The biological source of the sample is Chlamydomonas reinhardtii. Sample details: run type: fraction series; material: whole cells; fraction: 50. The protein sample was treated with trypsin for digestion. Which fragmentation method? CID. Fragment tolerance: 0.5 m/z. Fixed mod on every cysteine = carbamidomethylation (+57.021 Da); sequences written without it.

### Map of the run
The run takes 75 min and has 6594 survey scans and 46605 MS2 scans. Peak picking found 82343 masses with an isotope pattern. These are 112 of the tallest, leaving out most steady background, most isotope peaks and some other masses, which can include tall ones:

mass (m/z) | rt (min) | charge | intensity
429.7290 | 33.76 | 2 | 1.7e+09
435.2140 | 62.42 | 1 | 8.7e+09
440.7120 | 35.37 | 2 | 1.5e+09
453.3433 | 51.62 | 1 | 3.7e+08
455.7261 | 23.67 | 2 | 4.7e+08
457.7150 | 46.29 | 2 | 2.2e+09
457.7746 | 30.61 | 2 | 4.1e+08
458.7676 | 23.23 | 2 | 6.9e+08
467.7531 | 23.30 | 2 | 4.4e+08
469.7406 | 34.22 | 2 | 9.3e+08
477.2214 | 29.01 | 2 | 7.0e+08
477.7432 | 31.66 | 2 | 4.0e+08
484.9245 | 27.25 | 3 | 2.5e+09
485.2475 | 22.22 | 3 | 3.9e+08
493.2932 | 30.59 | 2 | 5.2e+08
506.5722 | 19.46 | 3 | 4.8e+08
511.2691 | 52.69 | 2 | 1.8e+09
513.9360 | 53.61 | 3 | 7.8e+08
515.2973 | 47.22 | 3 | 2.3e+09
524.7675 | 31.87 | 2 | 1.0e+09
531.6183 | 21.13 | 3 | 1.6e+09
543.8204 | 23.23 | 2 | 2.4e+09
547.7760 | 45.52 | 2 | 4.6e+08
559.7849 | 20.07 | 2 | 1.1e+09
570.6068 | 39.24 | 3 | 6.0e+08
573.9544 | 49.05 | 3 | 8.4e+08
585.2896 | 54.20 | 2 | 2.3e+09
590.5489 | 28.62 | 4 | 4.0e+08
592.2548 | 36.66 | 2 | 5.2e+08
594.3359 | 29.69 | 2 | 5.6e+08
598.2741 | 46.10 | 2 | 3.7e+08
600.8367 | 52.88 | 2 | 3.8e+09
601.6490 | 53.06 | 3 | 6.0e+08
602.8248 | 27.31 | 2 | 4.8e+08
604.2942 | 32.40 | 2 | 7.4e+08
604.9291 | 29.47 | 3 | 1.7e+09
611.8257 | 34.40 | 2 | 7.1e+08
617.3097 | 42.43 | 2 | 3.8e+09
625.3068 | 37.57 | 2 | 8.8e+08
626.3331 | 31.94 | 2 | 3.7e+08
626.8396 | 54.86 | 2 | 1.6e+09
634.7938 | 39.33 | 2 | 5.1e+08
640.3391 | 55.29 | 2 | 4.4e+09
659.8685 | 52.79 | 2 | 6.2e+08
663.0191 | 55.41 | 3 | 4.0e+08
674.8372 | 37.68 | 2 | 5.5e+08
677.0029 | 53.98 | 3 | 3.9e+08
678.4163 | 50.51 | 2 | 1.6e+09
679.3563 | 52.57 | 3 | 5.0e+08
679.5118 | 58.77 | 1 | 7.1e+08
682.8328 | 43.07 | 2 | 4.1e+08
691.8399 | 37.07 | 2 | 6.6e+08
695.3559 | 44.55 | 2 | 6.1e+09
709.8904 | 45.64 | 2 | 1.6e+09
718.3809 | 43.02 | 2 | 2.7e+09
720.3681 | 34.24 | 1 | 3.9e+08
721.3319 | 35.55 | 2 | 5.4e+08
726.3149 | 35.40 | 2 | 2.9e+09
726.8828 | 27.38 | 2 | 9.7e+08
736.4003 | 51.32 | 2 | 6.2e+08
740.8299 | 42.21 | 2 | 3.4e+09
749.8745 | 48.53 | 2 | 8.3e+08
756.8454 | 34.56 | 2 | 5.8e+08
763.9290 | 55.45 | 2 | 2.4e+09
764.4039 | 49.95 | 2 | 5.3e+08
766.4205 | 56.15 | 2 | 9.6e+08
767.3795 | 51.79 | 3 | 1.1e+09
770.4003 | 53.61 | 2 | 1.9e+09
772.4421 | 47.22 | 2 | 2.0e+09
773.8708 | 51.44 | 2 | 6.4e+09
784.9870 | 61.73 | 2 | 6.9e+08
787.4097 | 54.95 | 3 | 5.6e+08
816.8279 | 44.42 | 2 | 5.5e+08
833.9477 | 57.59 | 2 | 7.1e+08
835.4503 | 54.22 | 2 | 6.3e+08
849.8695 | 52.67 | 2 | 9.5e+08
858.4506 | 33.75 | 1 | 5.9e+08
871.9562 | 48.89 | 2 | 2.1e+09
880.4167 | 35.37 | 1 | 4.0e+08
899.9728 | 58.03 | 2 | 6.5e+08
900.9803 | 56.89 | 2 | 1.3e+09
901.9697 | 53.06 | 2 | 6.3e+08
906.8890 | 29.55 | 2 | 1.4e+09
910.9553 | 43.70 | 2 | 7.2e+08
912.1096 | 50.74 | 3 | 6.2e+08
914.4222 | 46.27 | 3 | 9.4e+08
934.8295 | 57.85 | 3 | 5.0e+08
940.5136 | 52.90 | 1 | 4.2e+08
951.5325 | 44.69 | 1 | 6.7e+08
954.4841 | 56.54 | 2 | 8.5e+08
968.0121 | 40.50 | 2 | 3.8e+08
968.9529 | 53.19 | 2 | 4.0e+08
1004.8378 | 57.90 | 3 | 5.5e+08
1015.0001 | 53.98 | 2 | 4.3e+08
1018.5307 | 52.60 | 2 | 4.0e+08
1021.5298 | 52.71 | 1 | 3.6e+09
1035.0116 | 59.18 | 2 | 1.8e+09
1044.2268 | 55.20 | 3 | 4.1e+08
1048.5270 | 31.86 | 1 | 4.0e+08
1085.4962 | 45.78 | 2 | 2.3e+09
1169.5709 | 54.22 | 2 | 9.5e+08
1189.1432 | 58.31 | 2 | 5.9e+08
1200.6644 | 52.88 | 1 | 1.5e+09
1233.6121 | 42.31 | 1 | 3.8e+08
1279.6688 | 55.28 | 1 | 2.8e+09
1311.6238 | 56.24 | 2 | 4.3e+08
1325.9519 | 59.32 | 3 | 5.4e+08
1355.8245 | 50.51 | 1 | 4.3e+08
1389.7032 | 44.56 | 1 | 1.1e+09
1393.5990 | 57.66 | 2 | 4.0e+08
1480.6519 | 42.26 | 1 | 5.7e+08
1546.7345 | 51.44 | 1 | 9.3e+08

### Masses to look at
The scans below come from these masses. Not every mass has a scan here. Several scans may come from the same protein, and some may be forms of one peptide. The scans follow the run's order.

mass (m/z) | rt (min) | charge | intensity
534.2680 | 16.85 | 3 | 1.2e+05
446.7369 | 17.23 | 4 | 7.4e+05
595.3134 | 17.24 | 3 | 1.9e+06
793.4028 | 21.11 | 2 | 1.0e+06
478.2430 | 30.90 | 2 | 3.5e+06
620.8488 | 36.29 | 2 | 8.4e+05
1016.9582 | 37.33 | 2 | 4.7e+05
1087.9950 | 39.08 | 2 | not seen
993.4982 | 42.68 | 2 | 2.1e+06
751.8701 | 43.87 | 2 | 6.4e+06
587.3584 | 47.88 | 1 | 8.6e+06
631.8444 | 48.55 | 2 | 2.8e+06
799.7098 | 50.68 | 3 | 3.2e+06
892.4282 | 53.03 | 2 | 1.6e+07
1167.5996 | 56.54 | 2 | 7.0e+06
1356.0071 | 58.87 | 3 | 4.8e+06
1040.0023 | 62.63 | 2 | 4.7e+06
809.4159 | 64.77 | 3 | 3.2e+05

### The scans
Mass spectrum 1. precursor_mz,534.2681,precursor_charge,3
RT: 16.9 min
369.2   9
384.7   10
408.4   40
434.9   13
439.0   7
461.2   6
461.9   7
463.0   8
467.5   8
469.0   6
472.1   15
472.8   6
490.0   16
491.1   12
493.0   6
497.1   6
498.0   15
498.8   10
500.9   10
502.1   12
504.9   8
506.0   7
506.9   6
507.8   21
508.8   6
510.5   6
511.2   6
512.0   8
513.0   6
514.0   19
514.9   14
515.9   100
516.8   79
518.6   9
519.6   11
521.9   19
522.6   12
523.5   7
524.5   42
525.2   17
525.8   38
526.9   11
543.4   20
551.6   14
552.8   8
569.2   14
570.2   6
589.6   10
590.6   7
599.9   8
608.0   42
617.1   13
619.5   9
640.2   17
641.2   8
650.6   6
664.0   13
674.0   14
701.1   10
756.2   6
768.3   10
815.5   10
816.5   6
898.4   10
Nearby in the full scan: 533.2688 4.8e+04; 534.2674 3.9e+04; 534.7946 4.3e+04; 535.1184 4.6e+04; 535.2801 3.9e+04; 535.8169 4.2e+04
Ions assigned: y11++ at 608.0, y7++ at 408.4, y9++ at 507.8, y10++ at 543.4, b6-H2O+ at 569.2, y7+ at 815.5, y13++ at 701.1, y5+ at 619.5, b4-H2O+ at 369.2, b6-H2O+ 13C at 570.2, y7+ 13C at 816.5
Peptide candidates:
#1 EAGEEAAKPVEPVM(+15.99)K, 99%

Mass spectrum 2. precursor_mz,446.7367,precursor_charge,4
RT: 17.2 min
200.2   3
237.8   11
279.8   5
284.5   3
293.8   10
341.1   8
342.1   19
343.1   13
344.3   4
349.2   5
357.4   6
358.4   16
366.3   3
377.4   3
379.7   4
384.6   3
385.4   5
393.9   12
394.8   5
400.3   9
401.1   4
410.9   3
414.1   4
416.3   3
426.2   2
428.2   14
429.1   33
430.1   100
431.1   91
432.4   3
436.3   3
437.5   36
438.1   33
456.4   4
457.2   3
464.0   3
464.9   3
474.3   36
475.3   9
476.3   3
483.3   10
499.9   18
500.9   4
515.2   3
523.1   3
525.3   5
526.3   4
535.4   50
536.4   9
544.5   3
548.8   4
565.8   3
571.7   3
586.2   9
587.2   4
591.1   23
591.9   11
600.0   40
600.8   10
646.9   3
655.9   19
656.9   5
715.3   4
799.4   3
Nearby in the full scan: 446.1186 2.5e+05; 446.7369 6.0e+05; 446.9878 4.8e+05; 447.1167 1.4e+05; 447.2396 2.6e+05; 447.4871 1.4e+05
Ions assigned: y10++ at 535.4, y11++ at 600.0, y4+ at 474.3, b9++ at 429.1, y11-H2O++ or b12++ at 591.1, b13++ at 655.9, y9++ at 499.9, b7++ at 358.4, b8++ at 393.9, y4++ at 237.8, b6++ at 293.8, b6+ at 586.2, y4+ 13C at 475.3, b7+ at 715.3, b6+ 13C at 587.2, b2+ at 200.2, y7+ at 799.4
Peptide candidates:
#1 AKEAGEEAAKPVEPVMK, 99%

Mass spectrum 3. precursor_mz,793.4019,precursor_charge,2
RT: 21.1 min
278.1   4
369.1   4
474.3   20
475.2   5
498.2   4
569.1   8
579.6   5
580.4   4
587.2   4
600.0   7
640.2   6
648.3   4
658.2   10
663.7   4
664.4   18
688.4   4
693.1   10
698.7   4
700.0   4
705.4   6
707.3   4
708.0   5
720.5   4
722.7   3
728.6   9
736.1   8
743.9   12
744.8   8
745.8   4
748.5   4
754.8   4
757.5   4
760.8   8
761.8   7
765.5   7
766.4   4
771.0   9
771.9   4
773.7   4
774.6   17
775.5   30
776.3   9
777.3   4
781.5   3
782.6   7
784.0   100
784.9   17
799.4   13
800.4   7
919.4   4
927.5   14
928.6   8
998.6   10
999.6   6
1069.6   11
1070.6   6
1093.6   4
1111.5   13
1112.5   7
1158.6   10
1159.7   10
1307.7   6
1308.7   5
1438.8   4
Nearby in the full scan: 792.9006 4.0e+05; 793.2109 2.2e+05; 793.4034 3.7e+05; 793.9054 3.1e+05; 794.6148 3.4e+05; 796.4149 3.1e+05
Ions assigned: prec-H2O++ at 784.0, y4+ at 474.3, y12++ at 664.4, y8+ at 927.5, y7+ at 799.4, b11+ at 1111.5, y10+ at 1069.6, b7+ at 658.2, y13++ at 693.1, y9+ at 998.6, y14++ at 728.6, b6-H2O+ at 569.1, y8+ 13C at 928.6, y7+ 13C at 800.4, b11+ 13C at 1112.5, y9+ 13C at 999.6, y10+ 13C at 1070.6, b7-H2O+ at 640.2, b13+ at 1307.7, y4+ 13C at 475.2, b13+ 13C at 1308.7, b5-H2O+ at 498.2, y2+ at 278.1, b4-H2O+ at 369.1, b11-H2O+ at 1093.6, b6+ at 587.2, y7-H2O+ at 781.5
Peptide candidates:
#1 EAGEEAAKPVEPVMK picked at isotope +1, 99%

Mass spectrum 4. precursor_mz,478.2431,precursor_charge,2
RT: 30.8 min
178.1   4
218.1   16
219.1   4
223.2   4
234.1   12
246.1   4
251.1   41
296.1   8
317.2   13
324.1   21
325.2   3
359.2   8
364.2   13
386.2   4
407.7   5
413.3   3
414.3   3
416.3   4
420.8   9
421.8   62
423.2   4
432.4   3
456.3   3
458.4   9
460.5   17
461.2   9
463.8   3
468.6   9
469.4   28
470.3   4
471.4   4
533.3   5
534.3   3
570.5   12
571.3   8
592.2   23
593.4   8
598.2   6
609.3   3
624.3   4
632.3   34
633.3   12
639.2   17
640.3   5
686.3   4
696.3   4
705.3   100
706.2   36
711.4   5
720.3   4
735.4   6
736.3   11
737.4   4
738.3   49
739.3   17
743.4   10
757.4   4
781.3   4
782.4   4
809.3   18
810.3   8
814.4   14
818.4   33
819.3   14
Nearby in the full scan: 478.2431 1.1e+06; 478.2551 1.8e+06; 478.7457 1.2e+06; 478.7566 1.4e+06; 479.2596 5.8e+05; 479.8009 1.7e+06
Ions assigned: b5+ at 738.3, y5+ at 632.3, y6+ at 818.4, prec-H2O++ at 469.4, b2+ at 324.1, b6+ at 809.3, b5+ 13C at 739.3, y2+ at 218.1, y6+ 13C at 819.3, y5+ 13C at 633.3, a2+ at 296.1, b6+ 13C at 810.3, y4+ at 533.3, b3+ at 423.2, a6+ at 781.3, b5-H2O+ at 720.3, b4+ at 609.3
Peptide candidates:
#1 HWVWEAK, 99%

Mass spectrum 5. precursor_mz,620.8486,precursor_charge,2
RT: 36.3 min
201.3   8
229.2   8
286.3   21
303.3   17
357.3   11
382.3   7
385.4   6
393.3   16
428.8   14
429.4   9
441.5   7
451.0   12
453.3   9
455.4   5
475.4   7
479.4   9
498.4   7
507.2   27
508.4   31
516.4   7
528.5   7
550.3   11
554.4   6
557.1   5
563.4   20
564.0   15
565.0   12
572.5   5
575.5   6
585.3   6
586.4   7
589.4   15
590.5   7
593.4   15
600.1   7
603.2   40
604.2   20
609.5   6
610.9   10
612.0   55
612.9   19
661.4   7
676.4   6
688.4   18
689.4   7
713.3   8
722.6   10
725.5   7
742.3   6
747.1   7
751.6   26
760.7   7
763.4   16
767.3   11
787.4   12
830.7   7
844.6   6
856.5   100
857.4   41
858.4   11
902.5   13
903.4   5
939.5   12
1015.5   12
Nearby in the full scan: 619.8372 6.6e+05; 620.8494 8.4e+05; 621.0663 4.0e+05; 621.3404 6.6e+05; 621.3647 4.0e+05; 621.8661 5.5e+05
Ions assigned: y7+ at 856.5, prec-H2O++ at 612.0, y7+ 13C at 857.4, b3+ at 286.3, y10++ at 563.4, b6-NH3+ at 593.4, y7++ at 428.8, a4+ at 357.3, b2+ at 229.2, a2+ at 201.3, y4+ at 516.4, b7+ at 725.5, y6-NH3+ at 742.3
Peptide candidates:
#1 DLGVPKDIVER, 70%

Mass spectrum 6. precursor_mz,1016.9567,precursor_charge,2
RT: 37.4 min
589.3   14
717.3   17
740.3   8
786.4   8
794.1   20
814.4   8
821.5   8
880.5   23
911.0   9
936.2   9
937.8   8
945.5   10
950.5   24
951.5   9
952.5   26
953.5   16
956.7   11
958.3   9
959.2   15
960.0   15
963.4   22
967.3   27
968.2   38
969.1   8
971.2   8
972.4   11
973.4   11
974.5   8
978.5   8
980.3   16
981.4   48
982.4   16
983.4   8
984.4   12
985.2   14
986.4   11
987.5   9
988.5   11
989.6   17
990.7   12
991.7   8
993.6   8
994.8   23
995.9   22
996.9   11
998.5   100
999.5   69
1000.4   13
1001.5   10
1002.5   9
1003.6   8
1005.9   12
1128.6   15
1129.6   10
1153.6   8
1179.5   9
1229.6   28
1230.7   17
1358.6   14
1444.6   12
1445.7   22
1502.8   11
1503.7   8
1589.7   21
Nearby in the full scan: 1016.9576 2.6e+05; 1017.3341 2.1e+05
Ions assigned: y8+ at 981.4, y10+ at 1229.6, y7+ at 880.5, y12+ at 1445.7, y14+ at 1589.7, y6+ at 717.3, y10+ 13C at 1230.7, y8+ 13C at 982.4, y9+ at 1128.6, y11+ at 1358.6, y5+ at 589.3, b14+ at 1444.6, y13+ at 1502.8, y9+ 13C at 1129.6, y13+ 13C at 1503.7, b12+ at 1153.6, b9-H2O+ or y14-H2O++ at 786.4
Peptide candidates:
#1 ATEAASGSETFTYQAEVDR, 99%

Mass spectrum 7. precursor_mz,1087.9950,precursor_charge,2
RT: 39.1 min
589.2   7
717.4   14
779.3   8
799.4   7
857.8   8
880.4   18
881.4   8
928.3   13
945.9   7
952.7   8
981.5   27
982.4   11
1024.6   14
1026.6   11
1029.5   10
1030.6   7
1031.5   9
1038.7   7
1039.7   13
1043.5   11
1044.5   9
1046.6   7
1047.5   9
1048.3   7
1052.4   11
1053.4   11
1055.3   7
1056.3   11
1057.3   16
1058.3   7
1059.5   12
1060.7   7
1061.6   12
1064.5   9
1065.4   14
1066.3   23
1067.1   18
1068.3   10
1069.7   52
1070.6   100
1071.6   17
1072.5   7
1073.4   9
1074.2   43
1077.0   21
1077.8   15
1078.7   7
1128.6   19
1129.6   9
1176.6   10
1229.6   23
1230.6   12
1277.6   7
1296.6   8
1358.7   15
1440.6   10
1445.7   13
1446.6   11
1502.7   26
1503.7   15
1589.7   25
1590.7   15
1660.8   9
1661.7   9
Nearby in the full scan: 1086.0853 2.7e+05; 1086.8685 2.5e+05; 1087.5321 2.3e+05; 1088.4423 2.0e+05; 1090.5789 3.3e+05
Against scan 6, the neutral mass is about 142.08 Da heavier. Shared peaks include that scan's y7+, y8+, y9+, y10+, y11+, y12+, y13+ and y14+.
Ions assigned: y8+ at 981.5, y13+ at 1502.7, y14+ at 1589.7, y10+ at 1229.6, y9+ at 1128.6, y7+ at 880.4, y13+ 13C at 1503.7, y14+ 13C at 1590.7, y11+ at 1358.7, y6+ at 717.4, b11-H2O+ at 928.3, y12+ at 1445.7, y10+ 13C at 1230.6, y8+ 13C at 982.4, y12+ 13C at 1446.6, b13-H2O+ at 1176.6, b12-H2O+ at 1029.5, b15-H2O+ at 1440.6, b12+ at 1047.5, y9+ 13C at 1129.6, y15+ at 1660.8, y15+ 13C at 1661.7, y7+ 13C at 881.4, y5+ at 589.2, b12-H2O+ 13C at 1030.6, b14-H2O+ at 1277.6, b10-H2O+ at 799.4
Peptide candidates:
#1 AAATEAASGSETFTYQAEVDR, 99%

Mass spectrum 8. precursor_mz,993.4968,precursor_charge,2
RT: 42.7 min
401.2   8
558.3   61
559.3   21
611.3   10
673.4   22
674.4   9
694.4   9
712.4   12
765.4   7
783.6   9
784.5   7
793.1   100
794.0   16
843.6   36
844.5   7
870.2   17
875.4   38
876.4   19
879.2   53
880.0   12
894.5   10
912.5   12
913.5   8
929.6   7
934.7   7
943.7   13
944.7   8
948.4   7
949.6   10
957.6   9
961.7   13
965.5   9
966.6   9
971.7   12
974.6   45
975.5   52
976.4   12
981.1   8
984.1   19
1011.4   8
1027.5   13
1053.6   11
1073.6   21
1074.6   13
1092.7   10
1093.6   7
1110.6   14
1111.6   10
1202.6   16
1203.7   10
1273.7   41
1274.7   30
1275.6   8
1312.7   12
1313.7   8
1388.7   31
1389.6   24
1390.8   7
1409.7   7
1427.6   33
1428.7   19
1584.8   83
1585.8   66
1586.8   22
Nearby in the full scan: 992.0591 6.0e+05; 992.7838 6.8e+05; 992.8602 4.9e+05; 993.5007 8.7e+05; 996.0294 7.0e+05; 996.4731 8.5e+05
Ions assigned: y14++ at 793.1, y14+ at 1584.8, y14+ 13C at 1585.8, y4+ at 558.3, y16++ at 879.2, y8+ at 974.6, y11+ at 1273.7, y7+ at 875.4, y15++ at 843.6, b14+ at 1427.6, y12+ at 1388.7, y11+ 13C at 1274.7, y12+ 13C at 1389.6, y5+ at 673.4, y9+ at 1073.6, y4+ 13C at 559.3, prec-H2O++ at 984.1, y7+ 13C at 876.4, b14+ 13C at 1428.7, y10+ at 1202.6, b11+ at 1110.6, y9+ 13C at 1074.6, y17++ at 943.7, b13+ at 1312.7, b9+ at 912.5, b7+ at 712.4, b9-H2O+ at 894.5, y10+ 13C at 1203.7, b11+ 13C at 1111.6, b11-H2O+ at 1092.7, b7-H2O+ at 694.4, y5+ 13C at 674.4, b4+ at 401.2, b10+ at 1011.4, b13+ 13C at 1313.7, b9+ 13C at 913.5, b14-H2O+ at 1409.7, y17-H2O++ at 934.7, b11-H2O+ 13C at 1093.6, b8-H2O+ at 765.4
Peptide candidates:
#1 VEATPVDAEVVSDDPWKK picked at isotope +1, 99%

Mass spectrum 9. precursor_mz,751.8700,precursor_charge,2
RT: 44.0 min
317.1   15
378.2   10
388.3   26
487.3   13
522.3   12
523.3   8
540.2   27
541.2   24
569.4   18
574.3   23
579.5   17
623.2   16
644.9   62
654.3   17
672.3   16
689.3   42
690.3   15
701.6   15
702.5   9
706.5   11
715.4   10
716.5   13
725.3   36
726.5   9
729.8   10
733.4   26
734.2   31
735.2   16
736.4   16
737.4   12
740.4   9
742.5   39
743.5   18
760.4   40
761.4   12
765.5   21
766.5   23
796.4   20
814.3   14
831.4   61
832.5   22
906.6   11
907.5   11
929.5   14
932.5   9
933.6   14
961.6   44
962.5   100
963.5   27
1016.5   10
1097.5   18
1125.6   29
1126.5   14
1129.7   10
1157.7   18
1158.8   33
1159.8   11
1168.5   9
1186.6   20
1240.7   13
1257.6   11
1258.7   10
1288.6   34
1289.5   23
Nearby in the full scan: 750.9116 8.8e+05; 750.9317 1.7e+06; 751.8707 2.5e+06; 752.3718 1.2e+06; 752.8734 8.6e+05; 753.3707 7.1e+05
Ions assigned: y10+ at 962.5, y12++ at 644.9, y9+ at 831.4, y7+ at 689.3, y8+ at 760.4, prec-H2O++ at 742.5, b6-H2O+ at 725.3, y12+ at 1288.6, y11+ at 1125.6, y10+ 13C at 963.5, y4+ at 388.3, b4+ at 541.2, y6+ at 574.3, y12+ 13C at 1289.5, y9+ 13C at 832.5, b7-H2O+ at 796.4, b11+ at 1186.6, b10-H2O+ at 1097.5, b5-H2O+ at 654.3, b5+ at 672.3, y3+ at 317.1, y7+ 13C at 690.3, y13++ at 701.6, y11+ 13C at 1126.5, b8+ at 929.5, b7+ at 814.3, y5+ at 487.3, y8+ 13C at 761.4, b12+ at 1257.6, a6+ at 715.4, b9+ at 1016.5, b3+ at 378.2, b12+ 13C at 1258.7, b11-H2O+ at 1168.5, b6-H2O+ 13C at 726.5
Peptide candidates:
#1 TIYYMAADSVAAAR, 99%

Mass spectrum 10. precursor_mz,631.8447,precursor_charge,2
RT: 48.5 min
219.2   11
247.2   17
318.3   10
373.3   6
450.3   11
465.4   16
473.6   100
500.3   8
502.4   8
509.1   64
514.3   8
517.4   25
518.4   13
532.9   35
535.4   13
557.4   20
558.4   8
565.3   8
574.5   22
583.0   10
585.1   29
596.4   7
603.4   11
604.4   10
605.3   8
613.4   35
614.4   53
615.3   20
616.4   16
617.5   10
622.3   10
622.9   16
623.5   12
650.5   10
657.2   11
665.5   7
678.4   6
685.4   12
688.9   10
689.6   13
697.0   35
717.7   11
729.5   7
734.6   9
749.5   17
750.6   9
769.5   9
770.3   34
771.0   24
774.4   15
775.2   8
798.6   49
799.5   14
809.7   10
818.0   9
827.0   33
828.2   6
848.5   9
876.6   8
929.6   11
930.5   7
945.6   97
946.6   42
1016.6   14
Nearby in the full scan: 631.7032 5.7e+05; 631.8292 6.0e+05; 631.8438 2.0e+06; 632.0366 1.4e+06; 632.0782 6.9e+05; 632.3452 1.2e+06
Ions assigned: y8++ at 473.6, y8+ at 945.6, y9++ at 509.1, y8+ 13C at 946.6, b6+ at 613.4, y4-H2O+ at 517.4, y10++ at 574.5, b2+ at 247.2, y6+ at 749.5, prec-H2O++ at 622.9, y9+ at 1016.6, y4+ at 535.4, a2+ at 219.2, y5+ at 650.5, b3+ at 318.3, y6+ 13C at 750.6, y7+ at 848.5, b5+ at 514.3, b6-NH3+ at 596.4
Peptide candidates:
#1 DMAPVVDFLKK, 99%

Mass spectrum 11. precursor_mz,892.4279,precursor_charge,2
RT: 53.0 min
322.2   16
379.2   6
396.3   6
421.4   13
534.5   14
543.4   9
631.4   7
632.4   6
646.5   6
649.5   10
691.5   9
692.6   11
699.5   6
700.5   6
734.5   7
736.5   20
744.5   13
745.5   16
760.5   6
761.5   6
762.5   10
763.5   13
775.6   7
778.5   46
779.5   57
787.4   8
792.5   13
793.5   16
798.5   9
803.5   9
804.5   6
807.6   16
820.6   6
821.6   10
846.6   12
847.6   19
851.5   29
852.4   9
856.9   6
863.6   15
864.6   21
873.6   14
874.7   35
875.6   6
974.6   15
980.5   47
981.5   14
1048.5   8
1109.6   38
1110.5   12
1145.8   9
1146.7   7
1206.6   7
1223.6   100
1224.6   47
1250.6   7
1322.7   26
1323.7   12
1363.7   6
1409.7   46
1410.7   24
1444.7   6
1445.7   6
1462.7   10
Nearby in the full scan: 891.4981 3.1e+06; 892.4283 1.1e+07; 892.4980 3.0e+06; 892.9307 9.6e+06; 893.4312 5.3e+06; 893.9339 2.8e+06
Ions assigned: y10+ at 1223.6, y10+ 13C at 1224.6, y8+ at 980.5, y12+ at 1409.7, y9+ at 1109.6, y7+ at 851.5, y11+ at 1322.7, y12+ 13C at 1410.7, y6+ at 736.5, y14++ at 807.6, y2+ at 322.2, y8+ 13C at 981.5, y4+ at 534.5, y3+ at 421.4, y9+ 13C at 1110.5, y11+ 13C at 1323.7, b14+ at 1462.7, y5+ at 649.5, b6-H2O+ at 543.4, y14-H2O++ at 798.5, y7+ 13C at 852.4, b8-NH3+ at 787.4, b10+ at 1048.5, y5-H2O+ at 631.4, b12+ at 1250.6, y10-NH3+ at 1206.6, b13+ at 1363.7, b14-H2O+ at 1444.7, b8+ at 804.5
Peptide candidates:
#1 GLGFSVNEEDSDLVFR, 99%

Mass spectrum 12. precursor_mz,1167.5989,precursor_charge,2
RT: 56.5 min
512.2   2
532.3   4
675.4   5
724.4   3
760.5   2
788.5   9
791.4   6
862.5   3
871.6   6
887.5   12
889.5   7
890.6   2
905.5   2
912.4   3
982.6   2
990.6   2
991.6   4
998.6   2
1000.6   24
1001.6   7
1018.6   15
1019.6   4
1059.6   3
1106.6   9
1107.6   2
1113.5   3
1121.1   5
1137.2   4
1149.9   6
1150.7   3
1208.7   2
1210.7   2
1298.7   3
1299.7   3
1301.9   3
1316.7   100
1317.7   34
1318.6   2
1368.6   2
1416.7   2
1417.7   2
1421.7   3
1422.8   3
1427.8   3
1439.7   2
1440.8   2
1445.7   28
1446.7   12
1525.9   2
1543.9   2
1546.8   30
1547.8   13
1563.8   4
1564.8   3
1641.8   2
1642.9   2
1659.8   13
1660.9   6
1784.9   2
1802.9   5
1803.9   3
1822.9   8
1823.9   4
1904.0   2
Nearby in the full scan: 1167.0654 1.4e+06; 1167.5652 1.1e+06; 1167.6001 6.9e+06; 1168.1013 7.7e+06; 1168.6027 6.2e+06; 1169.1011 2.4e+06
Ions assigned: y12+ at 1316.7, y12+ 13C at 1317.7, y14+ at 1546.8, y13+ at 1445.7, b9-H2O+ at 1000.6, b9+ at 1018.6, y15+ at 1659.8, y14+ 13C at 1547.8, y13+ 13C at 1446.7, y10+ at 1106.6, b7+ at 788.5, y16+ at 1822.9, b8+ at 889.5, b8-H2O+ at 871.6, y7+ at 791.4, y15+ 13C at 1660.9, b6+ at 675.4, b16+ at 1802.9, b9+ 13C at 1019.6, y16+ 13C at 1823.9, y5+ at 532.3, y9+ at 991.6, y8+ at 862.5, b16+ 13C at 1803.9, y13-H2O+ at 1427.8, y12-H2O+ at 1298.7, b17+ at 1904.0, a9+ at 990.6, b14+ at 1543.9, y15-H2O+ at 1641.8, y10+ 13C at 1107.6, b16-H2O+ at 1784.9, b11-H2O+ at 1210.7, b8+ 13C at 890.6, b14-H2O+ at 1525.9, a7+ at 760.5, b5+ at 512.2
Peptide candidates:
#1 GIEVLYLTEPIDEACVTNLGK, 99%

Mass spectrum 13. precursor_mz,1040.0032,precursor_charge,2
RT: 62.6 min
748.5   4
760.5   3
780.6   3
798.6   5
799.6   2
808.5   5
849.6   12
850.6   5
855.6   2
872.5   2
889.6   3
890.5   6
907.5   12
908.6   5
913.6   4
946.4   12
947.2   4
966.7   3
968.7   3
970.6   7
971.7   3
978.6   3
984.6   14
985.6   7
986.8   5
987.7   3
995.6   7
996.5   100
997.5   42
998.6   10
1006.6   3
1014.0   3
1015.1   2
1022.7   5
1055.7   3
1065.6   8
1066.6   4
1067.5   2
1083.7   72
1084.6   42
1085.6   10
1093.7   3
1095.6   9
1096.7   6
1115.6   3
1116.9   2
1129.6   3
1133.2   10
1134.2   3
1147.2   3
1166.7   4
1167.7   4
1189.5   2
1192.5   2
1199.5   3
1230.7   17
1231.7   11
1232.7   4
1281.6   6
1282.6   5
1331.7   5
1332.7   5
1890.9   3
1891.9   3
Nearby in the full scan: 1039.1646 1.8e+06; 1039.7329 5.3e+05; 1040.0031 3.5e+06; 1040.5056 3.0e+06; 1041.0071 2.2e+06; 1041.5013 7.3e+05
Ions assigned: y9+ at 996.5, b10+ at 1083.7, y9+ 13C at 997.5, b10+ 13C at 1084.6, b11+ at 1230.7, b9+ at 984.6, y8+ at 849.6, b11+ 13C at 1231.7, y10+ at 1095.6, b10-H2O+ at 1065.6, b9+ 13C at 985.6, y12+ at 1281.6, y10+ 13C at 1096.7, b12+ at 1331.7, y12+ 13C at 1282.6, b7+ at 798.6, b12+ 13C at 1332.7, y8+ 13C at 850.6, b10-H2O+ 13C at 1066.6, b8+ at 913.6, y7+ at 748.5, y11+ at 1166.7, y9-H2O+ at 978.6, b7-H2O+ at 780.6, b17+ 13C at 1891.9, b17+ at 1890.9, a10+ at 1055.7, b7+ 13C at 799.6
Peptide candidates:
#1 LLELDDVDAVFTNCDGLVA, 90%

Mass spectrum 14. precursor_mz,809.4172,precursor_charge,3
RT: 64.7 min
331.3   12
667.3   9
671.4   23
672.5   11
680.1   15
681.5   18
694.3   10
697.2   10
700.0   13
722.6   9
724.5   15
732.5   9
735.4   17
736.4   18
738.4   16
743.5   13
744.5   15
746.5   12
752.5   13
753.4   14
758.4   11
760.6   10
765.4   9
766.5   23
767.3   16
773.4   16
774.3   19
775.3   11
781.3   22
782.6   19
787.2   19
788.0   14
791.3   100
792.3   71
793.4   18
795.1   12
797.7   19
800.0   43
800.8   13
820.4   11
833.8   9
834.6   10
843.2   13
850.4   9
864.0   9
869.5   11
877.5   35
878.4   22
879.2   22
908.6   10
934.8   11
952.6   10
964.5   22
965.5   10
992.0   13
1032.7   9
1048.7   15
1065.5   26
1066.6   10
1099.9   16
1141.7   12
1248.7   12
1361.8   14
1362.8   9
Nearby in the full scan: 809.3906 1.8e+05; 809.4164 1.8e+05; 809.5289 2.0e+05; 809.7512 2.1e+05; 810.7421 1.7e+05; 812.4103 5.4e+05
Ions assigned: y8+ at 877.5, y10+ at 1065.5, b14-H2O++ at 766.5, b6+ at 671.4, y9+ at 964.5, b12++ at 681.5, y20++ at 1099.9, b19++ at 1048.7, b12+ at 1361.8, y18++ at 992.0, y3+ at 331.3, b15-H2O++ at 795.1, b11+ at 1248.7, b6+ 13C at 672.5, y7+ at 820.4, y9+ 13C at 965.5, b7+ at 834.6, y10+ 13C at 1066.6
Peptide candidates:
#1 DLSELLYETALITSGFQVDSPK, 99%

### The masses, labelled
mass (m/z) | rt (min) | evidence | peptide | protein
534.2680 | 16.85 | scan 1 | EAGEEAAKPVEPVM(+15.99)K | HSP90C
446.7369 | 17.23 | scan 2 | AKEAGEEAAKPVEPVMK | HSP90C
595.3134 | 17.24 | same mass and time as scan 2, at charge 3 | AKEAGEEAAKPVEPVMK | HSP90C
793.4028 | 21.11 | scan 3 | EAGEEAAKPVEPVMK picked at isotope +1 | HSP90C
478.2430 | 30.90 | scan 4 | HWVWEAK | HSP90C
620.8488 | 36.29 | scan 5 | DLGVPKDIVER (uncertain) | Transcriptional regulatory protein (A0A2K3E242), if the peptide is right
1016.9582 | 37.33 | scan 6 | ATEAASGSETFTYQAEVDR | HSP90C
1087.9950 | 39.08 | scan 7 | AAATEAASGSETFTYQAEVDR | HSP90C
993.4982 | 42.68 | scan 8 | VEATPVDAEVVSDDPWKK picked at isotope +1 | HSP90C
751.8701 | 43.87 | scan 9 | TIYYMAADSVAAAR | HSP90C
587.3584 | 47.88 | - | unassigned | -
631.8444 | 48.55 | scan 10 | DMAPVVDFLKK | HSP90C
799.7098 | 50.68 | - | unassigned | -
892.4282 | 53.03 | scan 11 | GLGFSVNEEDSDLVFR | Transcriptional regulatory protein (A0A2K3E242)
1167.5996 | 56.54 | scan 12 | GIEVLYLTEPIDEACVTNLGK | HSP90C
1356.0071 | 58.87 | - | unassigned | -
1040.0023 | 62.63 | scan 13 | LLELDDVDAVFTNCDGLVA | Transcriptional regulatory protein (A0A2K3E242)
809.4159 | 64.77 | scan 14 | DLSELLYETALITSGFQVDSPK | HSP90C

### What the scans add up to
- Scans 1, 2, 3, 4, 6, 7, 8, 9, 10, 12 and 14: 10 peptides of Heat shock protein 90C (HSP90C, Q66T67). These scans cover residues 71-91, 223-229, 312-328, 543-556, 568-588, 626-636, 719-740 and 791-808 of its 810 residues.
- Scans 11 and 13: 2 peptides of Transcriptional regulatory protein (CHLRE_02g097550v5, A0A2K3E242). These scans cover residues 241-256 and 278-296 of its 296 residues. Scan 5 may belong here too.